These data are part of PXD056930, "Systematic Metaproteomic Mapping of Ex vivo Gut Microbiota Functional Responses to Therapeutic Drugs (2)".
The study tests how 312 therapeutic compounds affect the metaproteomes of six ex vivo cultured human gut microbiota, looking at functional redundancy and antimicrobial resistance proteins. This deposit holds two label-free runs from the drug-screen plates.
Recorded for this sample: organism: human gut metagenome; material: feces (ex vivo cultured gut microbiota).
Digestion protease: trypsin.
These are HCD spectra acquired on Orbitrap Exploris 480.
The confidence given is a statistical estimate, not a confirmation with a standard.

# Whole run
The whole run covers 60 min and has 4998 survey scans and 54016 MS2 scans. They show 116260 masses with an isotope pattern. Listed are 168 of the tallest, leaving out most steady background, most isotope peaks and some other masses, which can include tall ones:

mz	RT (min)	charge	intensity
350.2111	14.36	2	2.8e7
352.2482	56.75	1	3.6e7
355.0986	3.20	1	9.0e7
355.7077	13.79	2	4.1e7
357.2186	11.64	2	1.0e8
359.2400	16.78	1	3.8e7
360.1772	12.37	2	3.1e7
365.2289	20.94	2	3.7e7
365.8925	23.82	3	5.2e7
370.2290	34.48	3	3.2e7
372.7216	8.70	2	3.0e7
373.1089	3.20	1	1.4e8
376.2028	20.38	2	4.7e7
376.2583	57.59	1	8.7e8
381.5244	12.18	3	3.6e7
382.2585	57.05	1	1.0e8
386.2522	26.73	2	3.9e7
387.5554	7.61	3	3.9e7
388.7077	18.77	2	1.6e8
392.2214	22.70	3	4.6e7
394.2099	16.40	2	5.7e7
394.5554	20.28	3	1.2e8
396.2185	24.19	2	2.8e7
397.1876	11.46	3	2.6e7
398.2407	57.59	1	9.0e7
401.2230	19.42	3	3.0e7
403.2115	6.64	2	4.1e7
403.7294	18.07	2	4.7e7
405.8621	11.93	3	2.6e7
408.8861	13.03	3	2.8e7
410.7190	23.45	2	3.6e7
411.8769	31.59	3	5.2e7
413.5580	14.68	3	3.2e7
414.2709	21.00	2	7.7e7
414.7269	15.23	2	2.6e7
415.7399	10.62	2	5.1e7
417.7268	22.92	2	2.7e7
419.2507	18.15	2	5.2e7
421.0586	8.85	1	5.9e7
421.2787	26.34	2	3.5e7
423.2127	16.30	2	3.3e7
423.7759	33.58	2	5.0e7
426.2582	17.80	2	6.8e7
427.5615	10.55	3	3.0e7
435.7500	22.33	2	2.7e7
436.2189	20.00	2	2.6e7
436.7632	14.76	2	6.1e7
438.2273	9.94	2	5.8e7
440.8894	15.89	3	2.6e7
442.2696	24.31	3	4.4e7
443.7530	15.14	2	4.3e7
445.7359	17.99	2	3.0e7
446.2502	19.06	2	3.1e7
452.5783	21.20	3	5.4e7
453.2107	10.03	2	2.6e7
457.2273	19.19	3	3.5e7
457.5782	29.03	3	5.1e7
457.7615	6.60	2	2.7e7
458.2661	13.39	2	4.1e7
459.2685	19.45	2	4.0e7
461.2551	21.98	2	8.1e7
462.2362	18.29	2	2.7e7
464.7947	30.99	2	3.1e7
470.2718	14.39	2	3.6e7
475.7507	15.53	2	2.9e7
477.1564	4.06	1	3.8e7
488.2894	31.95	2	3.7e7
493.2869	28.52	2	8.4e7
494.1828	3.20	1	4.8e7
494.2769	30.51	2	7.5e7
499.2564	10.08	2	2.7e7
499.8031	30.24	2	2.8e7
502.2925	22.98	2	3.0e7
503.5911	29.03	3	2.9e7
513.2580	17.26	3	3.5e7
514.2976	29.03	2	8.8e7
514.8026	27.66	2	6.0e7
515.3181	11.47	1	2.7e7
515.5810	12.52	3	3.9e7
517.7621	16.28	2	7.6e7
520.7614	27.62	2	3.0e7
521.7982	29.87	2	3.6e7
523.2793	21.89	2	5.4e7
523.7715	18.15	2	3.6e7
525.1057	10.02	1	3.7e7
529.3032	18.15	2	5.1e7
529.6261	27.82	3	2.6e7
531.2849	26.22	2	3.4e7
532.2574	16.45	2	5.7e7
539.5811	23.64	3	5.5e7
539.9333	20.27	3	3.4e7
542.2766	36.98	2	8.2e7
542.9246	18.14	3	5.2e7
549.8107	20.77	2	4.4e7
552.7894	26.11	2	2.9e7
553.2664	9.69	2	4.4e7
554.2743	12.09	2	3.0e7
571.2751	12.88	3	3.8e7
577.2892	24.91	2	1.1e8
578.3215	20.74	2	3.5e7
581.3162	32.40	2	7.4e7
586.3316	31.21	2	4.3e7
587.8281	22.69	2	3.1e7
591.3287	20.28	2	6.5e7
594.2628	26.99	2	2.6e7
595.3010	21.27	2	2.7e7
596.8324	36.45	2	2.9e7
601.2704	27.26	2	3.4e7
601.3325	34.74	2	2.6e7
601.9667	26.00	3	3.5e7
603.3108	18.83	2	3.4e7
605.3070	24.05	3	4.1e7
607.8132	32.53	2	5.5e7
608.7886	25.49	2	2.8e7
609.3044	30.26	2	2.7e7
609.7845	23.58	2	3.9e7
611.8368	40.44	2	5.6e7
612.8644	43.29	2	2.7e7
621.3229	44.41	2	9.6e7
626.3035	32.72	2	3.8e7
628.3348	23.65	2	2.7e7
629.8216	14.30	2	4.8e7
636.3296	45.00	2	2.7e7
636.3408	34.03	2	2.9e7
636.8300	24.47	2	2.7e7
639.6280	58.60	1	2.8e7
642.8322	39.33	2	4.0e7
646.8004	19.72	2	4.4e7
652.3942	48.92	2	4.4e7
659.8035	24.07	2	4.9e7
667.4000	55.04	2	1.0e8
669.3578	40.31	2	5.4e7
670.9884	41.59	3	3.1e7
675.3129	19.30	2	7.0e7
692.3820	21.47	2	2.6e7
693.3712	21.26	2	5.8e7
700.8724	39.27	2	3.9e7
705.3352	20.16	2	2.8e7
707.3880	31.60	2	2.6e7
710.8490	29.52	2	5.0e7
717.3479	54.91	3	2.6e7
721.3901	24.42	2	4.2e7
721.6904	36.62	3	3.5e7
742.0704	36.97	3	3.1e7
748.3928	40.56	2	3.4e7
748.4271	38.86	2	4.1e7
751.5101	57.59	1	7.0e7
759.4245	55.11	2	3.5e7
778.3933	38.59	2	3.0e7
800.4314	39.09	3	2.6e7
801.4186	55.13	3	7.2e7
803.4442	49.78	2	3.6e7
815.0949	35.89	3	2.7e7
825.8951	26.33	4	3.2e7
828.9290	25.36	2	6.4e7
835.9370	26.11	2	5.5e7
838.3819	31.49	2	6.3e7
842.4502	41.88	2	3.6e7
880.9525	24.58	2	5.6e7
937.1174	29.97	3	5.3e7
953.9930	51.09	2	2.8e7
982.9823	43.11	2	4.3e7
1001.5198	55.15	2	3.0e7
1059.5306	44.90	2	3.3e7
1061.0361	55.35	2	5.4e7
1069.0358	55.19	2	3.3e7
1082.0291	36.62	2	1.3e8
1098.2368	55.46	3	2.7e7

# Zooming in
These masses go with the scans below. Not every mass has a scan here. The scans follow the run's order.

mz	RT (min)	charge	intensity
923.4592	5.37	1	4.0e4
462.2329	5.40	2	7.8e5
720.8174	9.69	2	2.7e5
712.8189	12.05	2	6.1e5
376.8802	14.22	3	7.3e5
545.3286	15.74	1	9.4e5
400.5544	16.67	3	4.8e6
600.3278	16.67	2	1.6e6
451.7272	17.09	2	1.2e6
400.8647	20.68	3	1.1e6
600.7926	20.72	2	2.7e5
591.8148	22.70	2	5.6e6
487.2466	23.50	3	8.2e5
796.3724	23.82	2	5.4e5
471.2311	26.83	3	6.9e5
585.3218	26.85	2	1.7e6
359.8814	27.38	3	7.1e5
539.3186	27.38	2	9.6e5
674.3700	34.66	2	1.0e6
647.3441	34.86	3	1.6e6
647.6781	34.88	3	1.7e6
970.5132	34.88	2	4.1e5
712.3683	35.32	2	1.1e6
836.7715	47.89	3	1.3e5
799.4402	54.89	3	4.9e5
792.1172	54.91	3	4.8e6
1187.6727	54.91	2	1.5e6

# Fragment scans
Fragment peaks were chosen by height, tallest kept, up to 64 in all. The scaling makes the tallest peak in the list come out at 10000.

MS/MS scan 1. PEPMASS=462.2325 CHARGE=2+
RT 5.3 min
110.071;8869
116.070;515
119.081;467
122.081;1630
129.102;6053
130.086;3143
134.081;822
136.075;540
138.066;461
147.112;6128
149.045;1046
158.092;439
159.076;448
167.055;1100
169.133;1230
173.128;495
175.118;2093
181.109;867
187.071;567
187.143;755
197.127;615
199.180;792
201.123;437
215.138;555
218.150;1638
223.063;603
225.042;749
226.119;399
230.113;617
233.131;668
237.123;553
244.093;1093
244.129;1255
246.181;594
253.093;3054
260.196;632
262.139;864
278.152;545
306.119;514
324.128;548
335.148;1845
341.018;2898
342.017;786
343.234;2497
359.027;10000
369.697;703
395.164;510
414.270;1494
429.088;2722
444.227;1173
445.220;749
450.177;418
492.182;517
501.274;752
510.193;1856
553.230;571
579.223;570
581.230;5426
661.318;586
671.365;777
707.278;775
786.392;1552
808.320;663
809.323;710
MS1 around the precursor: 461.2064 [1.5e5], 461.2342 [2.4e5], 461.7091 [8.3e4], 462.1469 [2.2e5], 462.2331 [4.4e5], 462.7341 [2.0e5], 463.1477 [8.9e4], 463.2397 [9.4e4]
Match: HDAADAPVK, 0.99
Assigned peaks: 110.071: imm. H | 129.102: y1-H2O | 130.086: y1-NH3 | 147.112: y1 | 246.181: y2 | 253.093: b2 | 306.119: b3-H2O | 324.128: b3 | 343.234: y3 | 395.164: b4 | 414.270: y4 | 492.182: b5-H2O | 510.193: b5 | 581.230: b6 | 671.365: y7 | 786.392: y8

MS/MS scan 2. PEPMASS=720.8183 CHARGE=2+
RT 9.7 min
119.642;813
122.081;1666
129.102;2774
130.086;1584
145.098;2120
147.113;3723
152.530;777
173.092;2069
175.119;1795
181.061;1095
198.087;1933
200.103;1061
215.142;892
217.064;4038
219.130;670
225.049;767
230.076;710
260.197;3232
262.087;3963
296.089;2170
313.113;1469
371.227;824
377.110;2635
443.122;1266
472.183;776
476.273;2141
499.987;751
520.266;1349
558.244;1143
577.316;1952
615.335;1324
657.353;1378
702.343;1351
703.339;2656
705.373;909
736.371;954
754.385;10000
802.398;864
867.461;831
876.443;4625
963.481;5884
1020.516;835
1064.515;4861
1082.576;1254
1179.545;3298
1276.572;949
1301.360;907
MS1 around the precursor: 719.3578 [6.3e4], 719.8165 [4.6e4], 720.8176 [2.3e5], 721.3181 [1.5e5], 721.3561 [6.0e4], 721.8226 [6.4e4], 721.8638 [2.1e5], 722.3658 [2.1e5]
Match: M[Oxidation]NDTSGNQTSELK, 0.99
Assigned peaks: 129.102: y1-H2O | 130.086: y1-NH3 | 147.113: y1 | 198.087: b2-CH4SO | 230.076: ND internal | 260.197: y2 | 262.087: b2 | 313.113: b3-CH4SO | 371.227: y3-H2O | 377.110: b3 | 476.273: y4 | 577.316: y5 | 705.373: y6 | 802.398: y7-NH3 | 876.443: y8 | 963.481: y9 | 1064.515: y10 | 1179.545: y11 | 1276.572: y12-NH3

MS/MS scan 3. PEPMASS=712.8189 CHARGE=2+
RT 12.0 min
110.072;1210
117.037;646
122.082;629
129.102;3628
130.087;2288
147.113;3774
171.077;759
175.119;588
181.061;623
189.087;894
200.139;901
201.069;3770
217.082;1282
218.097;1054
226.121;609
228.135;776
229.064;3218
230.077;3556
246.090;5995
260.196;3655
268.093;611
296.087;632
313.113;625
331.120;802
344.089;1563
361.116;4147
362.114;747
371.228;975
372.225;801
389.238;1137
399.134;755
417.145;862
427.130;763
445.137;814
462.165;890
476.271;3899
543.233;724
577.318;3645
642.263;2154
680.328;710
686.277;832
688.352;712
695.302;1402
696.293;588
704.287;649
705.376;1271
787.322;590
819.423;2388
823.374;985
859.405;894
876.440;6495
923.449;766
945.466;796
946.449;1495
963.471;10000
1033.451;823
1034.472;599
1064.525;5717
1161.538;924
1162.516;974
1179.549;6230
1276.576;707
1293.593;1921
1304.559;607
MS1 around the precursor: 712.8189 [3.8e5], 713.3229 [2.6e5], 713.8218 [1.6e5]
Against scan 2, this peptide measures about 16.00 Da lighter. Recurring here: that scan's y2, y4, y5, y6, y8, y9, y10 and y11. Moved by the same mass: that scan's b2 to 246.090, b3 to 361.116.
Match: MNDTSGNQTSELK, 0.99
Assigned peaks: 129.102: y1-H2O | 130.087: y1-NH3 | 147.113: y1 | 171.077: TS-H2O internal | 189.087: TS internal | 217.082: DT internal | 218.097: a2 | 229.064: b2-NH3 | 230.077: ND internal | 246.090: b2 | 260.196: y2 | 344.089: b3-NH3 | 361.116: b3 | 371.228: y3-H2O | 389.238: y3 | 445.137: b4-NH3 | 462.165: b4 | 476.271: y4 | 577.318: y5 | 688.352: y6-NH3 | 705.376: y6 | 819.423: y7 | 859.405: y8-NH3 | 876.440: y8 | 945.466: y9-H2O | 946.449: y9-NH3 | 963.471: y9 | 1064.525: y10 | 1161.538: y11-H2O | 1162.516: y11-NH3 | 1179.549: y11 | 1276.576: y12-NH3 | 1293.593: y12

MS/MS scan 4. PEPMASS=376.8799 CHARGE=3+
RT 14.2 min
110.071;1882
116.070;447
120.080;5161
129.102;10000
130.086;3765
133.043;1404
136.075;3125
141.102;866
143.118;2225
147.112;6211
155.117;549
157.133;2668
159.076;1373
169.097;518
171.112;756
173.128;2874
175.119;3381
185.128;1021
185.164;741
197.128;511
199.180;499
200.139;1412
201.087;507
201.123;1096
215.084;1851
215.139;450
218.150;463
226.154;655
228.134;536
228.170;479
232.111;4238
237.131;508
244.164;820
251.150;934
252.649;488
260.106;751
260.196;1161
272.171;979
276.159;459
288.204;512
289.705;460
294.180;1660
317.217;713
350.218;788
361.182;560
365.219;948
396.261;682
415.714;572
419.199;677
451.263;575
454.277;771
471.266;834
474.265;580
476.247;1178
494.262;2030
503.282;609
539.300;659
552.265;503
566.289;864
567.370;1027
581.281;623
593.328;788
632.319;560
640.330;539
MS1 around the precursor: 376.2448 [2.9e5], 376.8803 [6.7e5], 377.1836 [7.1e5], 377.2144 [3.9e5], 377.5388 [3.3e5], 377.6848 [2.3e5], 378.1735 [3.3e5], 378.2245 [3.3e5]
Match: VKAPTENELK, 0.99
Assigned peaks: 129.102: y1-H2O | 130.086: y1-NH3 | 141.102: b3-H2O(2+) | 147.112: y1 | 228.170: b2 | 260.196: y2 | 396.261: b4 | 415.714: y7(2+) | 503.282: y4 | 632.319: y5

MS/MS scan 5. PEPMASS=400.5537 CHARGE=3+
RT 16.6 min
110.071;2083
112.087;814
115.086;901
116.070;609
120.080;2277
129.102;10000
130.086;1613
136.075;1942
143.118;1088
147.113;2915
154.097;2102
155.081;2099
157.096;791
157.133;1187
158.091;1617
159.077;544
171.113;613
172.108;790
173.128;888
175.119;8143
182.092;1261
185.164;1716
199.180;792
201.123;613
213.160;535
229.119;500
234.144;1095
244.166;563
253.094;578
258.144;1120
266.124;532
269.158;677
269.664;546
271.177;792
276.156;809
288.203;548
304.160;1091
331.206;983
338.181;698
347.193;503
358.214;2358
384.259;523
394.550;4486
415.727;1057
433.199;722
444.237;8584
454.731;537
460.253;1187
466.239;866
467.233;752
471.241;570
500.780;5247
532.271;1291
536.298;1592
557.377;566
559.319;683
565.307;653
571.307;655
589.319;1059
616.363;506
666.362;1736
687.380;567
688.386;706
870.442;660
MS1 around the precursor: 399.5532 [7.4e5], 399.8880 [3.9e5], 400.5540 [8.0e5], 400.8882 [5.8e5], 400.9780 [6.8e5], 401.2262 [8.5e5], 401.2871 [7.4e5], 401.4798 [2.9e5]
Match: QALGDRVEGVR, 0.99
Assigned peaks: 112.087: imm. R-NH3 | 129.102: GV-CO internal | 143.118: LG-CO internal | 157.096: GV internal | 158.091: y1-NH3 | 171.113: LG internal | 172.108: a2 | 175.119: y1 | 182.092: b2-H2O | 201.123: VE-CO internal | 229.119: VE internal | 331.206: y3 | 358.214: y6(2+) | 394.550: precursor-H2O(3+) | 415.727: y7(2+) | 444.237: y8(2+) | 454.731: b9-H2O(2+) | 460.253: y4 | 500.780: y9(2+) | 536.298: y10(2+) | 559.319: y5 | 870.442: y8-NH3

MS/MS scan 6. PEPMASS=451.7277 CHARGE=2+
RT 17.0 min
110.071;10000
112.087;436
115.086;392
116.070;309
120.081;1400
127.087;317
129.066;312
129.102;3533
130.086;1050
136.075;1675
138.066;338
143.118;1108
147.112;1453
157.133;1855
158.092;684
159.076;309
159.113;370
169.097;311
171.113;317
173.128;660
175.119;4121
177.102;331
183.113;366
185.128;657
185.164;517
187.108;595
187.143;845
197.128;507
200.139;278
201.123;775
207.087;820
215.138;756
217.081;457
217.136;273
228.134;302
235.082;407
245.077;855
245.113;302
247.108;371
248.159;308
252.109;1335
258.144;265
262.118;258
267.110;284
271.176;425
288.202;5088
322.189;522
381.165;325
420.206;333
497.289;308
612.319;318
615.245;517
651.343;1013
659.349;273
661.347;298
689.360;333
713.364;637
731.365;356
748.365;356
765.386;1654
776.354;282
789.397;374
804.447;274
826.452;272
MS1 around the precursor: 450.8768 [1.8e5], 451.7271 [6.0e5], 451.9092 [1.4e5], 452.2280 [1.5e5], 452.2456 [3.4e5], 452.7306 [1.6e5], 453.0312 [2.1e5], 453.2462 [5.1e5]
Match: HNFTDIR, 0.60 / HNFTDLR, 0.35
Leucine and isoleucine cannot be told apart here.
Assigned peaks, assuming the first: 110.071: imm. H | 112.087: imm. R-NH3 | 120.081: imm. F | 158.092: y1-NH3 | 175.119: y1 | 217.081: TD internal | 235.082: b2-NH3 | 252.109: b2 | 262.118: NF internal | 271.176: y2-NH3 | 288.202: y2 | 381.165: b3-H2O | 615.245: b5 | 651.343: y5 | 748.365: y6-NH3 | 765.386: y6

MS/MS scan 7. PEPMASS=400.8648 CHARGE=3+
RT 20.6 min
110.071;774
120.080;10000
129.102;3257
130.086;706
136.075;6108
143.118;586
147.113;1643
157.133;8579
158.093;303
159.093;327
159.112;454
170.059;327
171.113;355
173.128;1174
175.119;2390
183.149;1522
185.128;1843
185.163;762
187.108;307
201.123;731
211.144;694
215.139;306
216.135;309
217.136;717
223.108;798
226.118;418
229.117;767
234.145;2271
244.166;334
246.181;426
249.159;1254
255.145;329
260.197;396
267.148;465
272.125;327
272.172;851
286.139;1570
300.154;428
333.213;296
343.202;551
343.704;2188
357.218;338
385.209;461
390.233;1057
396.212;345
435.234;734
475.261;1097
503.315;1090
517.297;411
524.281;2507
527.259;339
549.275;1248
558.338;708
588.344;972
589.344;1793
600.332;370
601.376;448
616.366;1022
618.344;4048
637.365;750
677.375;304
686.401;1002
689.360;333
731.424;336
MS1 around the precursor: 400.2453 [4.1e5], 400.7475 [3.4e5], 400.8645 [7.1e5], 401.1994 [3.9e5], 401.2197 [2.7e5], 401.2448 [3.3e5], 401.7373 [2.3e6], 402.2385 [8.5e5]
Match: FFDNKNYPR, 0.99
Assigned peaks: 120.080: imm. F | 136.075: imm. Y | 158.093: y1-NH3 | 175.119: y1 | 255.145: y2-NH3 | 267.148: a2 | 272.172: y2 | 396.212: y6(2+) | 435.234: y3 | 527.259: y8(2+) | 549.275: y4 | 677.375: y5

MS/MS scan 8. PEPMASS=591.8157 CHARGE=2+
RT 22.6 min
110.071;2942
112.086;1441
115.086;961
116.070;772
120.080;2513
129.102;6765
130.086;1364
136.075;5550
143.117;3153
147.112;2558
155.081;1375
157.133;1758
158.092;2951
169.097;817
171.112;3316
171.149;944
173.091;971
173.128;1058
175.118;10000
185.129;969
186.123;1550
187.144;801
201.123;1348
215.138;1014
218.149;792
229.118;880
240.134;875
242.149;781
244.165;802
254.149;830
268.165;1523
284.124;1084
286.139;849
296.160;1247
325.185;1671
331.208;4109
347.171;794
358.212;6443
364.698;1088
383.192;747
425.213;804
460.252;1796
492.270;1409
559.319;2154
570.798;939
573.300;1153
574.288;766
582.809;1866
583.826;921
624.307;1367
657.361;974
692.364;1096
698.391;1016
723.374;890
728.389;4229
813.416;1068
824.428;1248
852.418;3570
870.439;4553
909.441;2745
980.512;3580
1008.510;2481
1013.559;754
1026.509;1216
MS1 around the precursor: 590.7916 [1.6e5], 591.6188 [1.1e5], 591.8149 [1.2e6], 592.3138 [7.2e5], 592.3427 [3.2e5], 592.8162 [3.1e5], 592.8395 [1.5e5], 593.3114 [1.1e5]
Compared with scan 5, this peptide measures about 17.02 Da lighter. Recurring here: that scan's y1, y3, y4, y5 and y6(2+).
Match: [Gln->pyro-Glu]-QALGDRVEGVR, 0.99
Assigned peaks: 112.086: imm. R-NH3 | 143.117: LG-CO internal | 155.081: a2 | 157.133: AL-CO internal | 158.092: y1-NH3 | 171.112: LG internal | 175.118: y1 | 185.129: AL internal | 201.123: VE-CO internal | 229.118: VE internal | 242.149: ALG internal | 268.165: a3 | 286.139: LGD internal | 296.160: b3 | 331.208: y3 | 358.212: y6(2+) | 460.252: y4 | 492.270: y9-NH3(2+) | 559.319: y5 | 582.809: precursor-H2O(2+) | 624.307: b6 | 698.391: y6-NH3 | 723.374: b7 | 813.416: y7-NH3 | 824.428: a8 | 852.418: b8 | 870.439: y8-NH3 | 909.441: b9 | 980.512: a10 | 1008.510: b10

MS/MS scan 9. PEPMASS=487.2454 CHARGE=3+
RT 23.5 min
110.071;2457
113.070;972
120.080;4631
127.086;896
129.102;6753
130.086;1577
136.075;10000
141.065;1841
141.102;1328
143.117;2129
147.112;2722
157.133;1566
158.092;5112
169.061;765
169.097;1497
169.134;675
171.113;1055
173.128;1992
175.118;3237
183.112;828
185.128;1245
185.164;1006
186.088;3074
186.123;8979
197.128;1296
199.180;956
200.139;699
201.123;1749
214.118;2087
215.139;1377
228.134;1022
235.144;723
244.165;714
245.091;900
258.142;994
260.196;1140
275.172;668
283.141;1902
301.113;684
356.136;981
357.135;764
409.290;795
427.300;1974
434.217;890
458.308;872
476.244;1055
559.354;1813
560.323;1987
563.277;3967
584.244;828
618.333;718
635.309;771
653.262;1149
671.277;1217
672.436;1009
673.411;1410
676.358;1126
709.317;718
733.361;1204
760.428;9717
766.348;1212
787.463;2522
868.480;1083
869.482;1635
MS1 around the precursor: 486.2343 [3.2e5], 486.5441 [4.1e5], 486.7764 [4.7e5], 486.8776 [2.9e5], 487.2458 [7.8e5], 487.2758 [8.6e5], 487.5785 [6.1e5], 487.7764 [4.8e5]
Match: MSHVESLLSSNQK, 0.99
Assigned peaks: 110.071: imm. H | 129.102: y1-H2O | 130.086: y1-NH3 | 147.112: y1 | 258.142: y2-NH3 | 275.172: y2 | 356.136: b3 | 476.244: y4 | 563.277: y5 | 584.244: b5 | 653.262: b6-H2O | 671.277: b6 | 676.358: y6 | 766.348: b7-H2O
Likely interfering peptide: NADLTVIAR/2 at m/z 486.78, with 175.118: y1 | 186.088: b2 | 301.113: b3 | 458.308: y4 | 559.354: y5 | 672.436: y6 | 787.463: y7

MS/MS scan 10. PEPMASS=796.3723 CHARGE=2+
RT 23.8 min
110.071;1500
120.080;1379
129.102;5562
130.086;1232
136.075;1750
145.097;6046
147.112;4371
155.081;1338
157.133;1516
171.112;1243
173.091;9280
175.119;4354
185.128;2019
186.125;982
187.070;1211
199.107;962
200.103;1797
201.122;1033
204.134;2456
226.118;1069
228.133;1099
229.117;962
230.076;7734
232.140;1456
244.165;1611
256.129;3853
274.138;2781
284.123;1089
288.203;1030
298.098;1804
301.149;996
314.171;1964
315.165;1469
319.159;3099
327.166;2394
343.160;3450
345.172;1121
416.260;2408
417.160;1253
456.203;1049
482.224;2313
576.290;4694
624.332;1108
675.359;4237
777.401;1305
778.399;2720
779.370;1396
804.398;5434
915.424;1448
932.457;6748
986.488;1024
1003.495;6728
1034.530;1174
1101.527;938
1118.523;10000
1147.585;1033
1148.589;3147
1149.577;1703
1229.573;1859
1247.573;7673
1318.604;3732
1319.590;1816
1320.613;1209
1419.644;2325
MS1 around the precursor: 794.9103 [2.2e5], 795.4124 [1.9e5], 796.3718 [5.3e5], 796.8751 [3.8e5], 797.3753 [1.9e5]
Match: TATADQAEEVCGQIR, 0.99
Assigned peaks: 145.097: a2 | 155.081: b2-H2O | 173.091: b2 | 175.119: y1 | 256.129: b3-H2O | 274.138: b3 | 288.203: y2 | 327.166: b4-H2O | 345.172: b4 | 416.260: y3 | 576.290: y5 | 675.359: y6 | 804.398: y7 | 915.424: y8-H2O | 1247.573: y11 | 1318.604: y12 | 1419.644: y13

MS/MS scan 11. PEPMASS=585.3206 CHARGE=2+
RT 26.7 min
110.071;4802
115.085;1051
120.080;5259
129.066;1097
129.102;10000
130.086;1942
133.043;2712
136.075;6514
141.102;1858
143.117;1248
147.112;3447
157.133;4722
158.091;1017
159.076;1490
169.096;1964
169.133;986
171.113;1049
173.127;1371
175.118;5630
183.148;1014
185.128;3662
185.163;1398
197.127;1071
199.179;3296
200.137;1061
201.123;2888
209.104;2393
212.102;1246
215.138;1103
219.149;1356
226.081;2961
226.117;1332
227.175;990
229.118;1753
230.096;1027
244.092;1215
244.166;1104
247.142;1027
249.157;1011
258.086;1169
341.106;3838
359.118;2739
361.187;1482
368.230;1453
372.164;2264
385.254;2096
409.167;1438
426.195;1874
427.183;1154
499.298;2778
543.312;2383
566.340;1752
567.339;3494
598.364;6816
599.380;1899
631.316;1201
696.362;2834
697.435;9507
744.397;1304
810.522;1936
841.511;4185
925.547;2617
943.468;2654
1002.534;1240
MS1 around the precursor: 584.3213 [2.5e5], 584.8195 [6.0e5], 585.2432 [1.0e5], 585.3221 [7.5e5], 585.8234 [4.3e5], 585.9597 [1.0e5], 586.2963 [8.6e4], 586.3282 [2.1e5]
Match: ENDIVVNPIR via the M+1 peak, 0.90
Assigned peaks: 158.091: y1-NH3 | 175.118: y1 | 226.081: b2-H2O | 244.092: b2 | 341.106: b3-H2O | 359.118: b3 | 368.230: y3-NH3 | 385.254: y3 | 499.298: y4 | 598.364: y5 | 697.435: y6 | 810.522: y7 | 925.547: y8

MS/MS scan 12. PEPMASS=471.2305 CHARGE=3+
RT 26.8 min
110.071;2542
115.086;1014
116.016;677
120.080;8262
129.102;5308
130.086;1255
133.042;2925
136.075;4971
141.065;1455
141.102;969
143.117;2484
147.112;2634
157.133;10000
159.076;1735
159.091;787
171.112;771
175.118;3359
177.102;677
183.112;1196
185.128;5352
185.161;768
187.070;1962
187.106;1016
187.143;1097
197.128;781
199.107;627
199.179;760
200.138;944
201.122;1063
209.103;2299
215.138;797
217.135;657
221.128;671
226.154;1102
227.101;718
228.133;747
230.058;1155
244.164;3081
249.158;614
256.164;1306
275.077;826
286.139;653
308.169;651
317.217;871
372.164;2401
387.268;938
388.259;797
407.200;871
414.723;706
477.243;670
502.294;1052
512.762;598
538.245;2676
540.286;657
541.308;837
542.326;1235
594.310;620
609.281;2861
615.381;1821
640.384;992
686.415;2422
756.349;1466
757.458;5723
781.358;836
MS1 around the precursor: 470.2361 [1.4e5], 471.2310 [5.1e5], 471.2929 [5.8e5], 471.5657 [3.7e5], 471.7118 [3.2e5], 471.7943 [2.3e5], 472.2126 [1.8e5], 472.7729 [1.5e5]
Match: C[Carbamidomethyl]NLAC[Carbamidomethyl]EHLGLPK, 0.70 / another sequence or form, 0.30
Assigned peaks: 110.071: imm. H | 129.102: y1-H2O | 130.086: y1-NH3 | 133.042: a1 | 147.112: y1 | 226.154: y2-H2O | 244.164: y2 | 275.077: b2 | 477.243: y8(2+) | 512.762: y9(2+)

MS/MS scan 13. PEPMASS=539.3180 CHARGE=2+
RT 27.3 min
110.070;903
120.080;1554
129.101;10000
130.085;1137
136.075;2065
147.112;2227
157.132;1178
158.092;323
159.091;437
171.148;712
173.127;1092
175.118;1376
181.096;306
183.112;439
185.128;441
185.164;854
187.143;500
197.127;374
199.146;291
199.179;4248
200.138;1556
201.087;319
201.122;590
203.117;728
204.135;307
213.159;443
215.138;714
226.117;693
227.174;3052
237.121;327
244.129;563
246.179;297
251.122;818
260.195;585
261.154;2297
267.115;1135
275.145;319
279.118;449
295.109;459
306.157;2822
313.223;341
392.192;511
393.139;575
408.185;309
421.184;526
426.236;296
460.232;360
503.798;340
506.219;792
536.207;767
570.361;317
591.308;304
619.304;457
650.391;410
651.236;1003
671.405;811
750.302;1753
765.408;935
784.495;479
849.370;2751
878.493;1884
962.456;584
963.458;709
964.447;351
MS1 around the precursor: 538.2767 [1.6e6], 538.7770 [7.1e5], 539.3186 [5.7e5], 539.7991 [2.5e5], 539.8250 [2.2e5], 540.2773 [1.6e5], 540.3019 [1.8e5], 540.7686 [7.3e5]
Match: AKIDYNLLK, 0.99
Assigned peaks: 129.101: y1-H2O | 130.085: y1-NH3 | 136.075: imm. Y | 147.112: y1 | 183.112: b2-NH3 | 200.138: b2 | 260.195: y2 | 313.223: b3 | 503.798: y8(2+) | 591.308: b5 | 765.408: y6 | 878.493: y7

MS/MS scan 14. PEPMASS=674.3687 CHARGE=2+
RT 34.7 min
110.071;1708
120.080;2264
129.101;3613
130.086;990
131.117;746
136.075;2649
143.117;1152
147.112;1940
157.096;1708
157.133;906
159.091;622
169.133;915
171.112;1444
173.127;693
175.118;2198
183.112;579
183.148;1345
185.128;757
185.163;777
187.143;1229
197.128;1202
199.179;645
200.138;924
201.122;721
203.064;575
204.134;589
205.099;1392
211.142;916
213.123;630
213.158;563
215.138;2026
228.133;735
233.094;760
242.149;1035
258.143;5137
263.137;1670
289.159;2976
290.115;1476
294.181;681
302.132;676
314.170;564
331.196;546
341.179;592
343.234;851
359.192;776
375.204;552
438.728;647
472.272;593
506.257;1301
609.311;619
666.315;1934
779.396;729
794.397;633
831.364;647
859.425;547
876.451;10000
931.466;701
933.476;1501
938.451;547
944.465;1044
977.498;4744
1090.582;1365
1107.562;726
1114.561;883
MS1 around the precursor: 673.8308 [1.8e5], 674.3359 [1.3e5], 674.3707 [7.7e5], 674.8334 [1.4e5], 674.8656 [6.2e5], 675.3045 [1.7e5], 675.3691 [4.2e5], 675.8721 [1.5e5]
Match: SGLITPIYVDNR, 0.99
Assigned peaks: 136.075: imm. Y | 175.118: y1 | 258.143: b3 | 289.159: y2 | 438.728: y7(2+) | 472.272: b5 | 666.315: y5 | 779.396: y6 | 859.425: y7-NH3 | 876.451: y7 | 977.498: y8 | 1090.582: y9

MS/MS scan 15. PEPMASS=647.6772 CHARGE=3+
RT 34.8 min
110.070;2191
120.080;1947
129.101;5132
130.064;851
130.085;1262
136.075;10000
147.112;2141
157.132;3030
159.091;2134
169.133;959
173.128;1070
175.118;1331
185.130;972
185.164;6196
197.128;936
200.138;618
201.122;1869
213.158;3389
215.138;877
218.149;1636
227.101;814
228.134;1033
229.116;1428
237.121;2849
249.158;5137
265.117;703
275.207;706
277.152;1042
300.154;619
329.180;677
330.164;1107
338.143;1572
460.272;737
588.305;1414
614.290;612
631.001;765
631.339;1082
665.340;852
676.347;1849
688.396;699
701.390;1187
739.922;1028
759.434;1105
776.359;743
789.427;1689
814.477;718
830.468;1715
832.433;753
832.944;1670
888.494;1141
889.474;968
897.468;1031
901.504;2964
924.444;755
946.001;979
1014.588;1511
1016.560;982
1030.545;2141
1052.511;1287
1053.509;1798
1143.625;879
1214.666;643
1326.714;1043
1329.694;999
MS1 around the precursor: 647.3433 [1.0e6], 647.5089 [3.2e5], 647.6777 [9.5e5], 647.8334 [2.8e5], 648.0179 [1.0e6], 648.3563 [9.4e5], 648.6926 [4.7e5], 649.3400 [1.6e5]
Match: YIAEHPNVQVITDIEAK via the M+1 peak, 0.99
Assigned peaks: 110.070: imm. H | 129.101: y1-H2O | 130.085: y1-NH3 | 136.075: imm. Y | 147.112: y1 | 200.138: y2-H2O | 201.122: y2-NH3 | 218.149: y2 | 249.158: a2 | 277.152: b2 | 329.180: y3-H2O | 330.164: y3-NH3 | 338.143: AEH internal | 460.272: y4 | 614.290: b5 | 676.347: y6 | 789.427: y7 | 832.433: y15(2+) | 888.494: y8 | 924.444: b8 | 1016.560: y9 | 1052.511: b9 | 1053.509: b9 13C | 1326.714: y12

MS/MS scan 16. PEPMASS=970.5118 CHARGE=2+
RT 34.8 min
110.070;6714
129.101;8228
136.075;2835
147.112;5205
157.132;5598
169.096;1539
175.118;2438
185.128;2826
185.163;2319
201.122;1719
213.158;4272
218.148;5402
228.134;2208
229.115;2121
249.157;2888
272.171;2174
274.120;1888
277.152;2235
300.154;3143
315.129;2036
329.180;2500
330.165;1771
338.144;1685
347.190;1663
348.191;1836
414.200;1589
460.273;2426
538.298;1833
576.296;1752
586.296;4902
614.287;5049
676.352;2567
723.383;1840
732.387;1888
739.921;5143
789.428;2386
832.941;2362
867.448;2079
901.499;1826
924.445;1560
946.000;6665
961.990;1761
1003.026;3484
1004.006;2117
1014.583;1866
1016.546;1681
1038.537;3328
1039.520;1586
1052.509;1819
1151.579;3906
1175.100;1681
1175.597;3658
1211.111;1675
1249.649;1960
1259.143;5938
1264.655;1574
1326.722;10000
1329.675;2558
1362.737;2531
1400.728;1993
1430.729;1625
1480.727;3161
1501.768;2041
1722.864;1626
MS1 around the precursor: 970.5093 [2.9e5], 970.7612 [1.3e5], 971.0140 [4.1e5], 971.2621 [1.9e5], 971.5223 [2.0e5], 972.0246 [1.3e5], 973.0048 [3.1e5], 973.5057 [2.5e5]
Match: YIAEHPNVQVITDIEAK, 0.99
Assigned peaks: 110.070: imm. H | 129.101: y1-H2O | 136.075: imm. Y | 147.112: y1 | 157.132: IA-CO internal | 185.128: IA internal | 185.163: VI-CO internal | 201.122: y2-NH3 | 213.158: VI internal | 218.148: y2 | 228.134: VQ internal | 229.115: DI internal | 249.157: a2 | 277.152: b2 | 329.180: y3-H2O | 330.165: y3-NH3 | 338.144: AEH internal | 347.190: y3 | 348.191: b3 | 460.273: y4 | 538.298: PNVQV internal | 576.296: b10(2+) | 586.296: a5 | 614.287: b5 | 676.352: y6 | 723.383: y13-H2O(2+) | 732.387: y13(2+) | 789.428: y7 | 924.445: b8 | 961.990: precursor-NH3(2+) | 1016.546: y9 | 1052.509: b9 | 1151.579: b10 | 1264.655: b11 | 1326.722: y12 | 1480.727: b13 | 1722.864: b15

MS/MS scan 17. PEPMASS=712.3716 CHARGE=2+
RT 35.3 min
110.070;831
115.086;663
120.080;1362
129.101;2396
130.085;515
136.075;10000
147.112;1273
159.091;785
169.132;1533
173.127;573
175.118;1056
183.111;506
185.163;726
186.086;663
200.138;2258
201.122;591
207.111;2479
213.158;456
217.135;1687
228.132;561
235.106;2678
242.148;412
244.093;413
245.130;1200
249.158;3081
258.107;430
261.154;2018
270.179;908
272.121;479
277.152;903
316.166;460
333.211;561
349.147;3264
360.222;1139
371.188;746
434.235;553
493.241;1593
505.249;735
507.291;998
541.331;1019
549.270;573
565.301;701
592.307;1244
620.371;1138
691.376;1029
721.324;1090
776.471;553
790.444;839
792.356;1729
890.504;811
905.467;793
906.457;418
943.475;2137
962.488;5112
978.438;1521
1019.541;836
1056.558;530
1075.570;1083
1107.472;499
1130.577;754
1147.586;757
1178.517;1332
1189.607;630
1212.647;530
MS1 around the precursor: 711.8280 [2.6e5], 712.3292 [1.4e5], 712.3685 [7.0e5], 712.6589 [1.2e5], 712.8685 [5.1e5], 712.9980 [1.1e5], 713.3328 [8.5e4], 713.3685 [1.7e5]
Match: YANIGDVVVC[Carbamidomethyl]SVK, 0.90
Assigned peaks: 129.101: y1-H2O | 130.085: y1-NH3 | 136.075: imm. Y | 147.112: y1 | 186.086: AN internal | 200.138: NI-CO internal | 207.111: a2 | 228.132: NI internal | 235.106: b2 | 272.121: GDV internal | 333.211: y3 | 349.147: b3 | 371.188: GDVV internal | 493.241: y4 | 592.307: y5 | 691.376: y6 | 790.444: y7 | 905.467: y8 | 962.488: y9 | 1075.570: y10 | 1189.607: y11
Likely interfering peptide: YLQENGVLFVGGK/2 at m/z 712.38, with 261.154: y3 | 277.152: b2 | 360.222: y4 | 507.291: y5 | 620.371: y6 | 890.504: y9 | 1019.541: y10

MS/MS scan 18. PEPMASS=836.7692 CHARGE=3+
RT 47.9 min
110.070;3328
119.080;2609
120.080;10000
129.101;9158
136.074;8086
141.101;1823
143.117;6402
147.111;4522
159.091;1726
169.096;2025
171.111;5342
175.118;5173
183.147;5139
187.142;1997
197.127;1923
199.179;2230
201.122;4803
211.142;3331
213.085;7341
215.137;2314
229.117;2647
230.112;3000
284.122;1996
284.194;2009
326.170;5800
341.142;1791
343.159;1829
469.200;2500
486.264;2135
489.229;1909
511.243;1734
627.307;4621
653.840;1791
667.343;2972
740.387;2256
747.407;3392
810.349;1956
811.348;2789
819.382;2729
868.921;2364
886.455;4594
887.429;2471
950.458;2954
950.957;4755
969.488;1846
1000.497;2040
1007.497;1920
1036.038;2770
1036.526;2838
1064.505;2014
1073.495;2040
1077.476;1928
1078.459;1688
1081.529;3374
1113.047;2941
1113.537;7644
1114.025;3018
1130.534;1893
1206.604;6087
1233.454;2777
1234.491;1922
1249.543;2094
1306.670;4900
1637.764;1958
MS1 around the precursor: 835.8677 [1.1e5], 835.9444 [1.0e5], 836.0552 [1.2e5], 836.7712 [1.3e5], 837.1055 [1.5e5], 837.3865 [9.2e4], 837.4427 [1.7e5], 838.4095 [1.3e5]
Match: GIIPDIYVDDTPKGNYPSFQIR, 0.90
Assigned peaks: 120.080: imm. F | 136.074: imm. Y | 143.117: a2 | 171.111: b2 | 175.118: y1 | 284.194: b3 | 326.170: IPD internal | 489.229: PDIY internal | 653.840: y11(2+) | 747.407: y6 | 819.382: y14(2+) | 868.921: y15(2+) | 950.458: y16(2+) | 950.957: y16(2+) 13C | 1007.497: y8-NH3 | 1064.505: y18(2+) | 1081.529: y9 | 1113.047: y19(2+) | 1306.670: y11 | 1637.764: y14

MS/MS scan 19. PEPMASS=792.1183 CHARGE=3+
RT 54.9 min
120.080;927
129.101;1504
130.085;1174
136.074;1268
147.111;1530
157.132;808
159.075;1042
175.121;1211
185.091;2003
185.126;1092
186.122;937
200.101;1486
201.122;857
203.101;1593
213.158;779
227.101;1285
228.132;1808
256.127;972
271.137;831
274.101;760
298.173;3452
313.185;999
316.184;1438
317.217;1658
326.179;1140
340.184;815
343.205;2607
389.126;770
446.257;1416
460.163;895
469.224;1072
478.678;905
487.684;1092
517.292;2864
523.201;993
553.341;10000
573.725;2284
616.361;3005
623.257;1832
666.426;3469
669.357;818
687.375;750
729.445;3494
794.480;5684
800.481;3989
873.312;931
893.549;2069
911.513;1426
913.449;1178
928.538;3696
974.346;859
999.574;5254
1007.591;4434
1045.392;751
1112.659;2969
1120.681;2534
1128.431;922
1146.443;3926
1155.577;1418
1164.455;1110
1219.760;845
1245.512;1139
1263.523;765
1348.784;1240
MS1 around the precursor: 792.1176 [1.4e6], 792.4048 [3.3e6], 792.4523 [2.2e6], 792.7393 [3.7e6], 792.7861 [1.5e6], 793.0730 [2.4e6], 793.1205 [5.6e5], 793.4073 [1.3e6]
Match: TTLLGSNPEIEVLNVQLPLPAR, 0.99
Assigned peaks: 175.121: y1 | 185.091: b2-H2O | 203.101: b2 | 213.158: VL internal | 227.101: PE internal | 228.132: LN internal | 298.173: b3-H2O | 316.184: b3 | 326.179: y3-NH3 | 340.184: PEI internal | 343.205: y3 | 469.224: PEIE internal | 553.341: y5 | 666.426: y6 | 669.357: b7-H2O | 794.480: y7 | 893.549: y8 | 913.449: b9 | 1007.591: y9 | 1120.681: y10 | 1155.577: b11 | 1348.784: y12

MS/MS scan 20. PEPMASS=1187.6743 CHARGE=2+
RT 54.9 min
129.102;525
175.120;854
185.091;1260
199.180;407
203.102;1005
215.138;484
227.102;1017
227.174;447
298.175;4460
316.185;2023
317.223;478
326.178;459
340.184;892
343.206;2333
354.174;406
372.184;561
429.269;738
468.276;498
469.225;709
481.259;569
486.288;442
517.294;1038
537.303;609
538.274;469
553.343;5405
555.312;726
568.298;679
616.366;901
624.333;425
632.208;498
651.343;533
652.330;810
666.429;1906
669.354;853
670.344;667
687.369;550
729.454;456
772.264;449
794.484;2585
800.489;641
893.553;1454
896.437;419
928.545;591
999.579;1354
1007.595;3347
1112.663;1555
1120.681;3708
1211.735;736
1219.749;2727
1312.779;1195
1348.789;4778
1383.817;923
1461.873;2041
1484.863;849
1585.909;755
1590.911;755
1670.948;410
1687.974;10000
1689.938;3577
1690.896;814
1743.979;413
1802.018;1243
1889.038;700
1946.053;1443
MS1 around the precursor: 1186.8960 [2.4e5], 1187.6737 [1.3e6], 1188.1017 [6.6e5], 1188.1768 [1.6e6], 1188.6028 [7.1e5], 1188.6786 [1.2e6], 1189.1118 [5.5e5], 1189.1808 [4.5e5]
Same neutral mass as scan 19, in a different charge state and at about the same time. Shared peaks include that scan's y3, y5, y6, y7, y8, y9, y10 and y12.
Match: TTLLGSNPEIEVLNVQLPLPAR, 0.99
Assigned peaks: 175.120: y1 | 185.091: b2-H2O | 199.180: LL-CO internal | 203.102: b2 | 215.138: TL internal | 227.102: PE internal | 227.174: LL internal | 298.175: b3-H2O | 316.185: b3 | 326.178: y3-NH3 | 340.184: PEI internal | 343.206: y3 | 372.184: LGSN internal | 429.269: b4 | 468.276: b5-H2O | 469.225: PEIE internal | 486.288: b5 | 553.343: y5 | 555.312: b6-H2O | 568.298: PEIEV internal | 666.429: y6 | 669.354: b7-H2O | 670.344: b7-NH3 | 687.369: b7 | 794.484: y7 | 893.553: y8 | 896.437: b9-NH3 | 1007.595: y9 | 1120.681: y10 | 1219.749: y11 | 1348.789: y12 | 1461.873: y13 | 1590.911: y14 | 1670.948: y15-NH3 | 1687.974: y15 | 1690.896: b16-H2O | 1802.018: y16 | 1889.038: y17 | 1946.053: y18
Likely interfering peptide: TGDDAGDGTTTATVLAQAIVAEGLK/2 at m/z 1188.11, with 517.294: y5 | 616.366: y6 | 800.489: y8 | 928.545: y9 | 999.579: y10 | 1112.663: y11 | 1211.735: y12 | 1312.779: y13 | 1383.817: y14 | 1484.863: y15 | 1585.909: y16 | 1743.979: y18

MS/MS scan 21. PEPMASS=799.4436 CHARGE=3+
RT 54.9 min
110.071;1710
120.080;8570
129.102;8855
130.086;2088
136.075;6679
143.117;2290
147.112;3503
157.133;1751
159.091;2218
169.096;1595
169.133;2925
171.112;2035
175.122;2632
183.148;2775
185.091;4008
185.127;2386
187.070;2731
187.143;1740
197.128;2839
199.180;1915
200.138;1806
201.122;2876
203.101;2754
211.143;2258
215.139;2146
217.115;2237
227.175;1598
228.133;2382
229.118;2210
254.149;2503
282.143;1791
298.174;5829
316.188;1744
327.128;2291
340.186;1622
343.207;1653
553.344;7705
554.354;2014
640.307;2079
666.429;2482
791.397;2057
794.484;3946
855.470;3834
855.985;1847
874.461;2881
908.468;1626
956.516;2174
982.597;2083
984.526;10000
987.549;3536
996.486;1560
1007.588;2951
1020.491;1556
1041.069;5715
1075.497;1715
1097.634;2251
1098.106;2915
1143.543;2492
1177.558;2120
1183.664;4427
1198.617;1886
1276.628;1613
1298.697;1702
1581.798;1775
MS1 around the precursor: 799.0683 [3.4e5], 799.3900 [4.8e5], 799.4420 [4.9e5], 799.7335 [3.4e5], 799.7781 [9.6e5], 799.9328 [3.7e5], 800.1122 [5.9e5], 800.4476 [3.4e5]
Relative to scan 20, this peptide measures about 21.97 Da heavier. Shared peaks include scan 20's b2, b3, y1, y3, y5, y6, y7 and y9.
Match: TTLLGSNPEIEVLNVQLPLPAR + a sodium ion in place of a proton (+21.982 Da) (site open), 0.90
Assigned peaks: 175.122: y1 | 185.091: b2-H2O | 203.101: b2 | 298.174: b3-H2O | 316.188: b3 | 343.207: y3 | 553.344: y5 | 666.429: y6 | 794.484: y7 | 855.470: y15(2+) | 984.526: y18(2+) | 1007.588: y9 | 1041.069: y19(2+) | 1097.634: y20(2+) | 1177.558: b11 | 1276.628: b12

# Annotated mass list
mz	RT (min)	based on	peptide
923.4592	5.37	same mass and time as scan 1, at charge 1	HDAADAPVK
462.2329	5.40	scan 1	HDAADAPVK
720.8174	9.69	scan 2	M[Oxidation]NDTSGNQTSELK
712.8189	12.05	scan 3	MNDTSGNQTSELK
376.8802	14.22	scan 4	VKAPTENELK
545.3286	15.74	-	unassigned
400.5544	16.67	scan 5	QALGDRVEGVR
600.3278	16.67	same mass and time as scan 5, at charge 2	QALGDRVEGVR
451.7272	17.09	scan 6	HNFTDIR (I or L uncertain)
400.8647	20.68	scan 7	FFDNKNYPR
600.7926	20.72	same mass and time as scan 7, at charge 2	FFDNKNYPR
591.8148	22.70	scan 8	[Gln->pyro-Glu]-QALGDRVEGVR
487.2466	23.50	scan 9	MSHVESLLSSNQK
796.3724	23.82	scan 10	TATADQAEEVCGQIR
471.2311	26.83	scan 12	C[Carbamidomethyl]NLAC[Carbamidomethyl]EHLGLPK (uncertain)
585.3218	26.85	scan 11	ENDIVVNPIR via the M+1 peak
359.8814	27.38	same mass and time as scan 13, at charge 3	AKIDYNLLK
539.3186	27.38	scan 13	AKIDYNLLK
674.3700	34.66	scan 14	SGLITPIYVDNR
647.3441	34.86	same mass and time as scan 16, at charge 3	YIAEHPNVQVITDIEAK
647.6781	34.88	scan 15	YIAEHPNVQVITDIEAK via the M+1 peak
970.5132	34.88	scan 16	YIAEHPNVQVITDIEAK
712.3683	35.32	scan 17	YANIGDVVVC[Carbamidomethyl]SVK
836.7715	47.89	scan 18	GIIPDIYVDDTPKGNYPSFQIR
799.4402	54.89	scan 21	TTLLGSNPEIEVLNVQLPLPAR + a sodium ion in place of a proton (+21.982 Da) (site open)
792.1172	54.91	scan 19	TTLLGSNPEIEVLNVQLPLPAR
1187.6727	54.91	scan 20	TTLLGSNPEIEVLNVQLPLPAR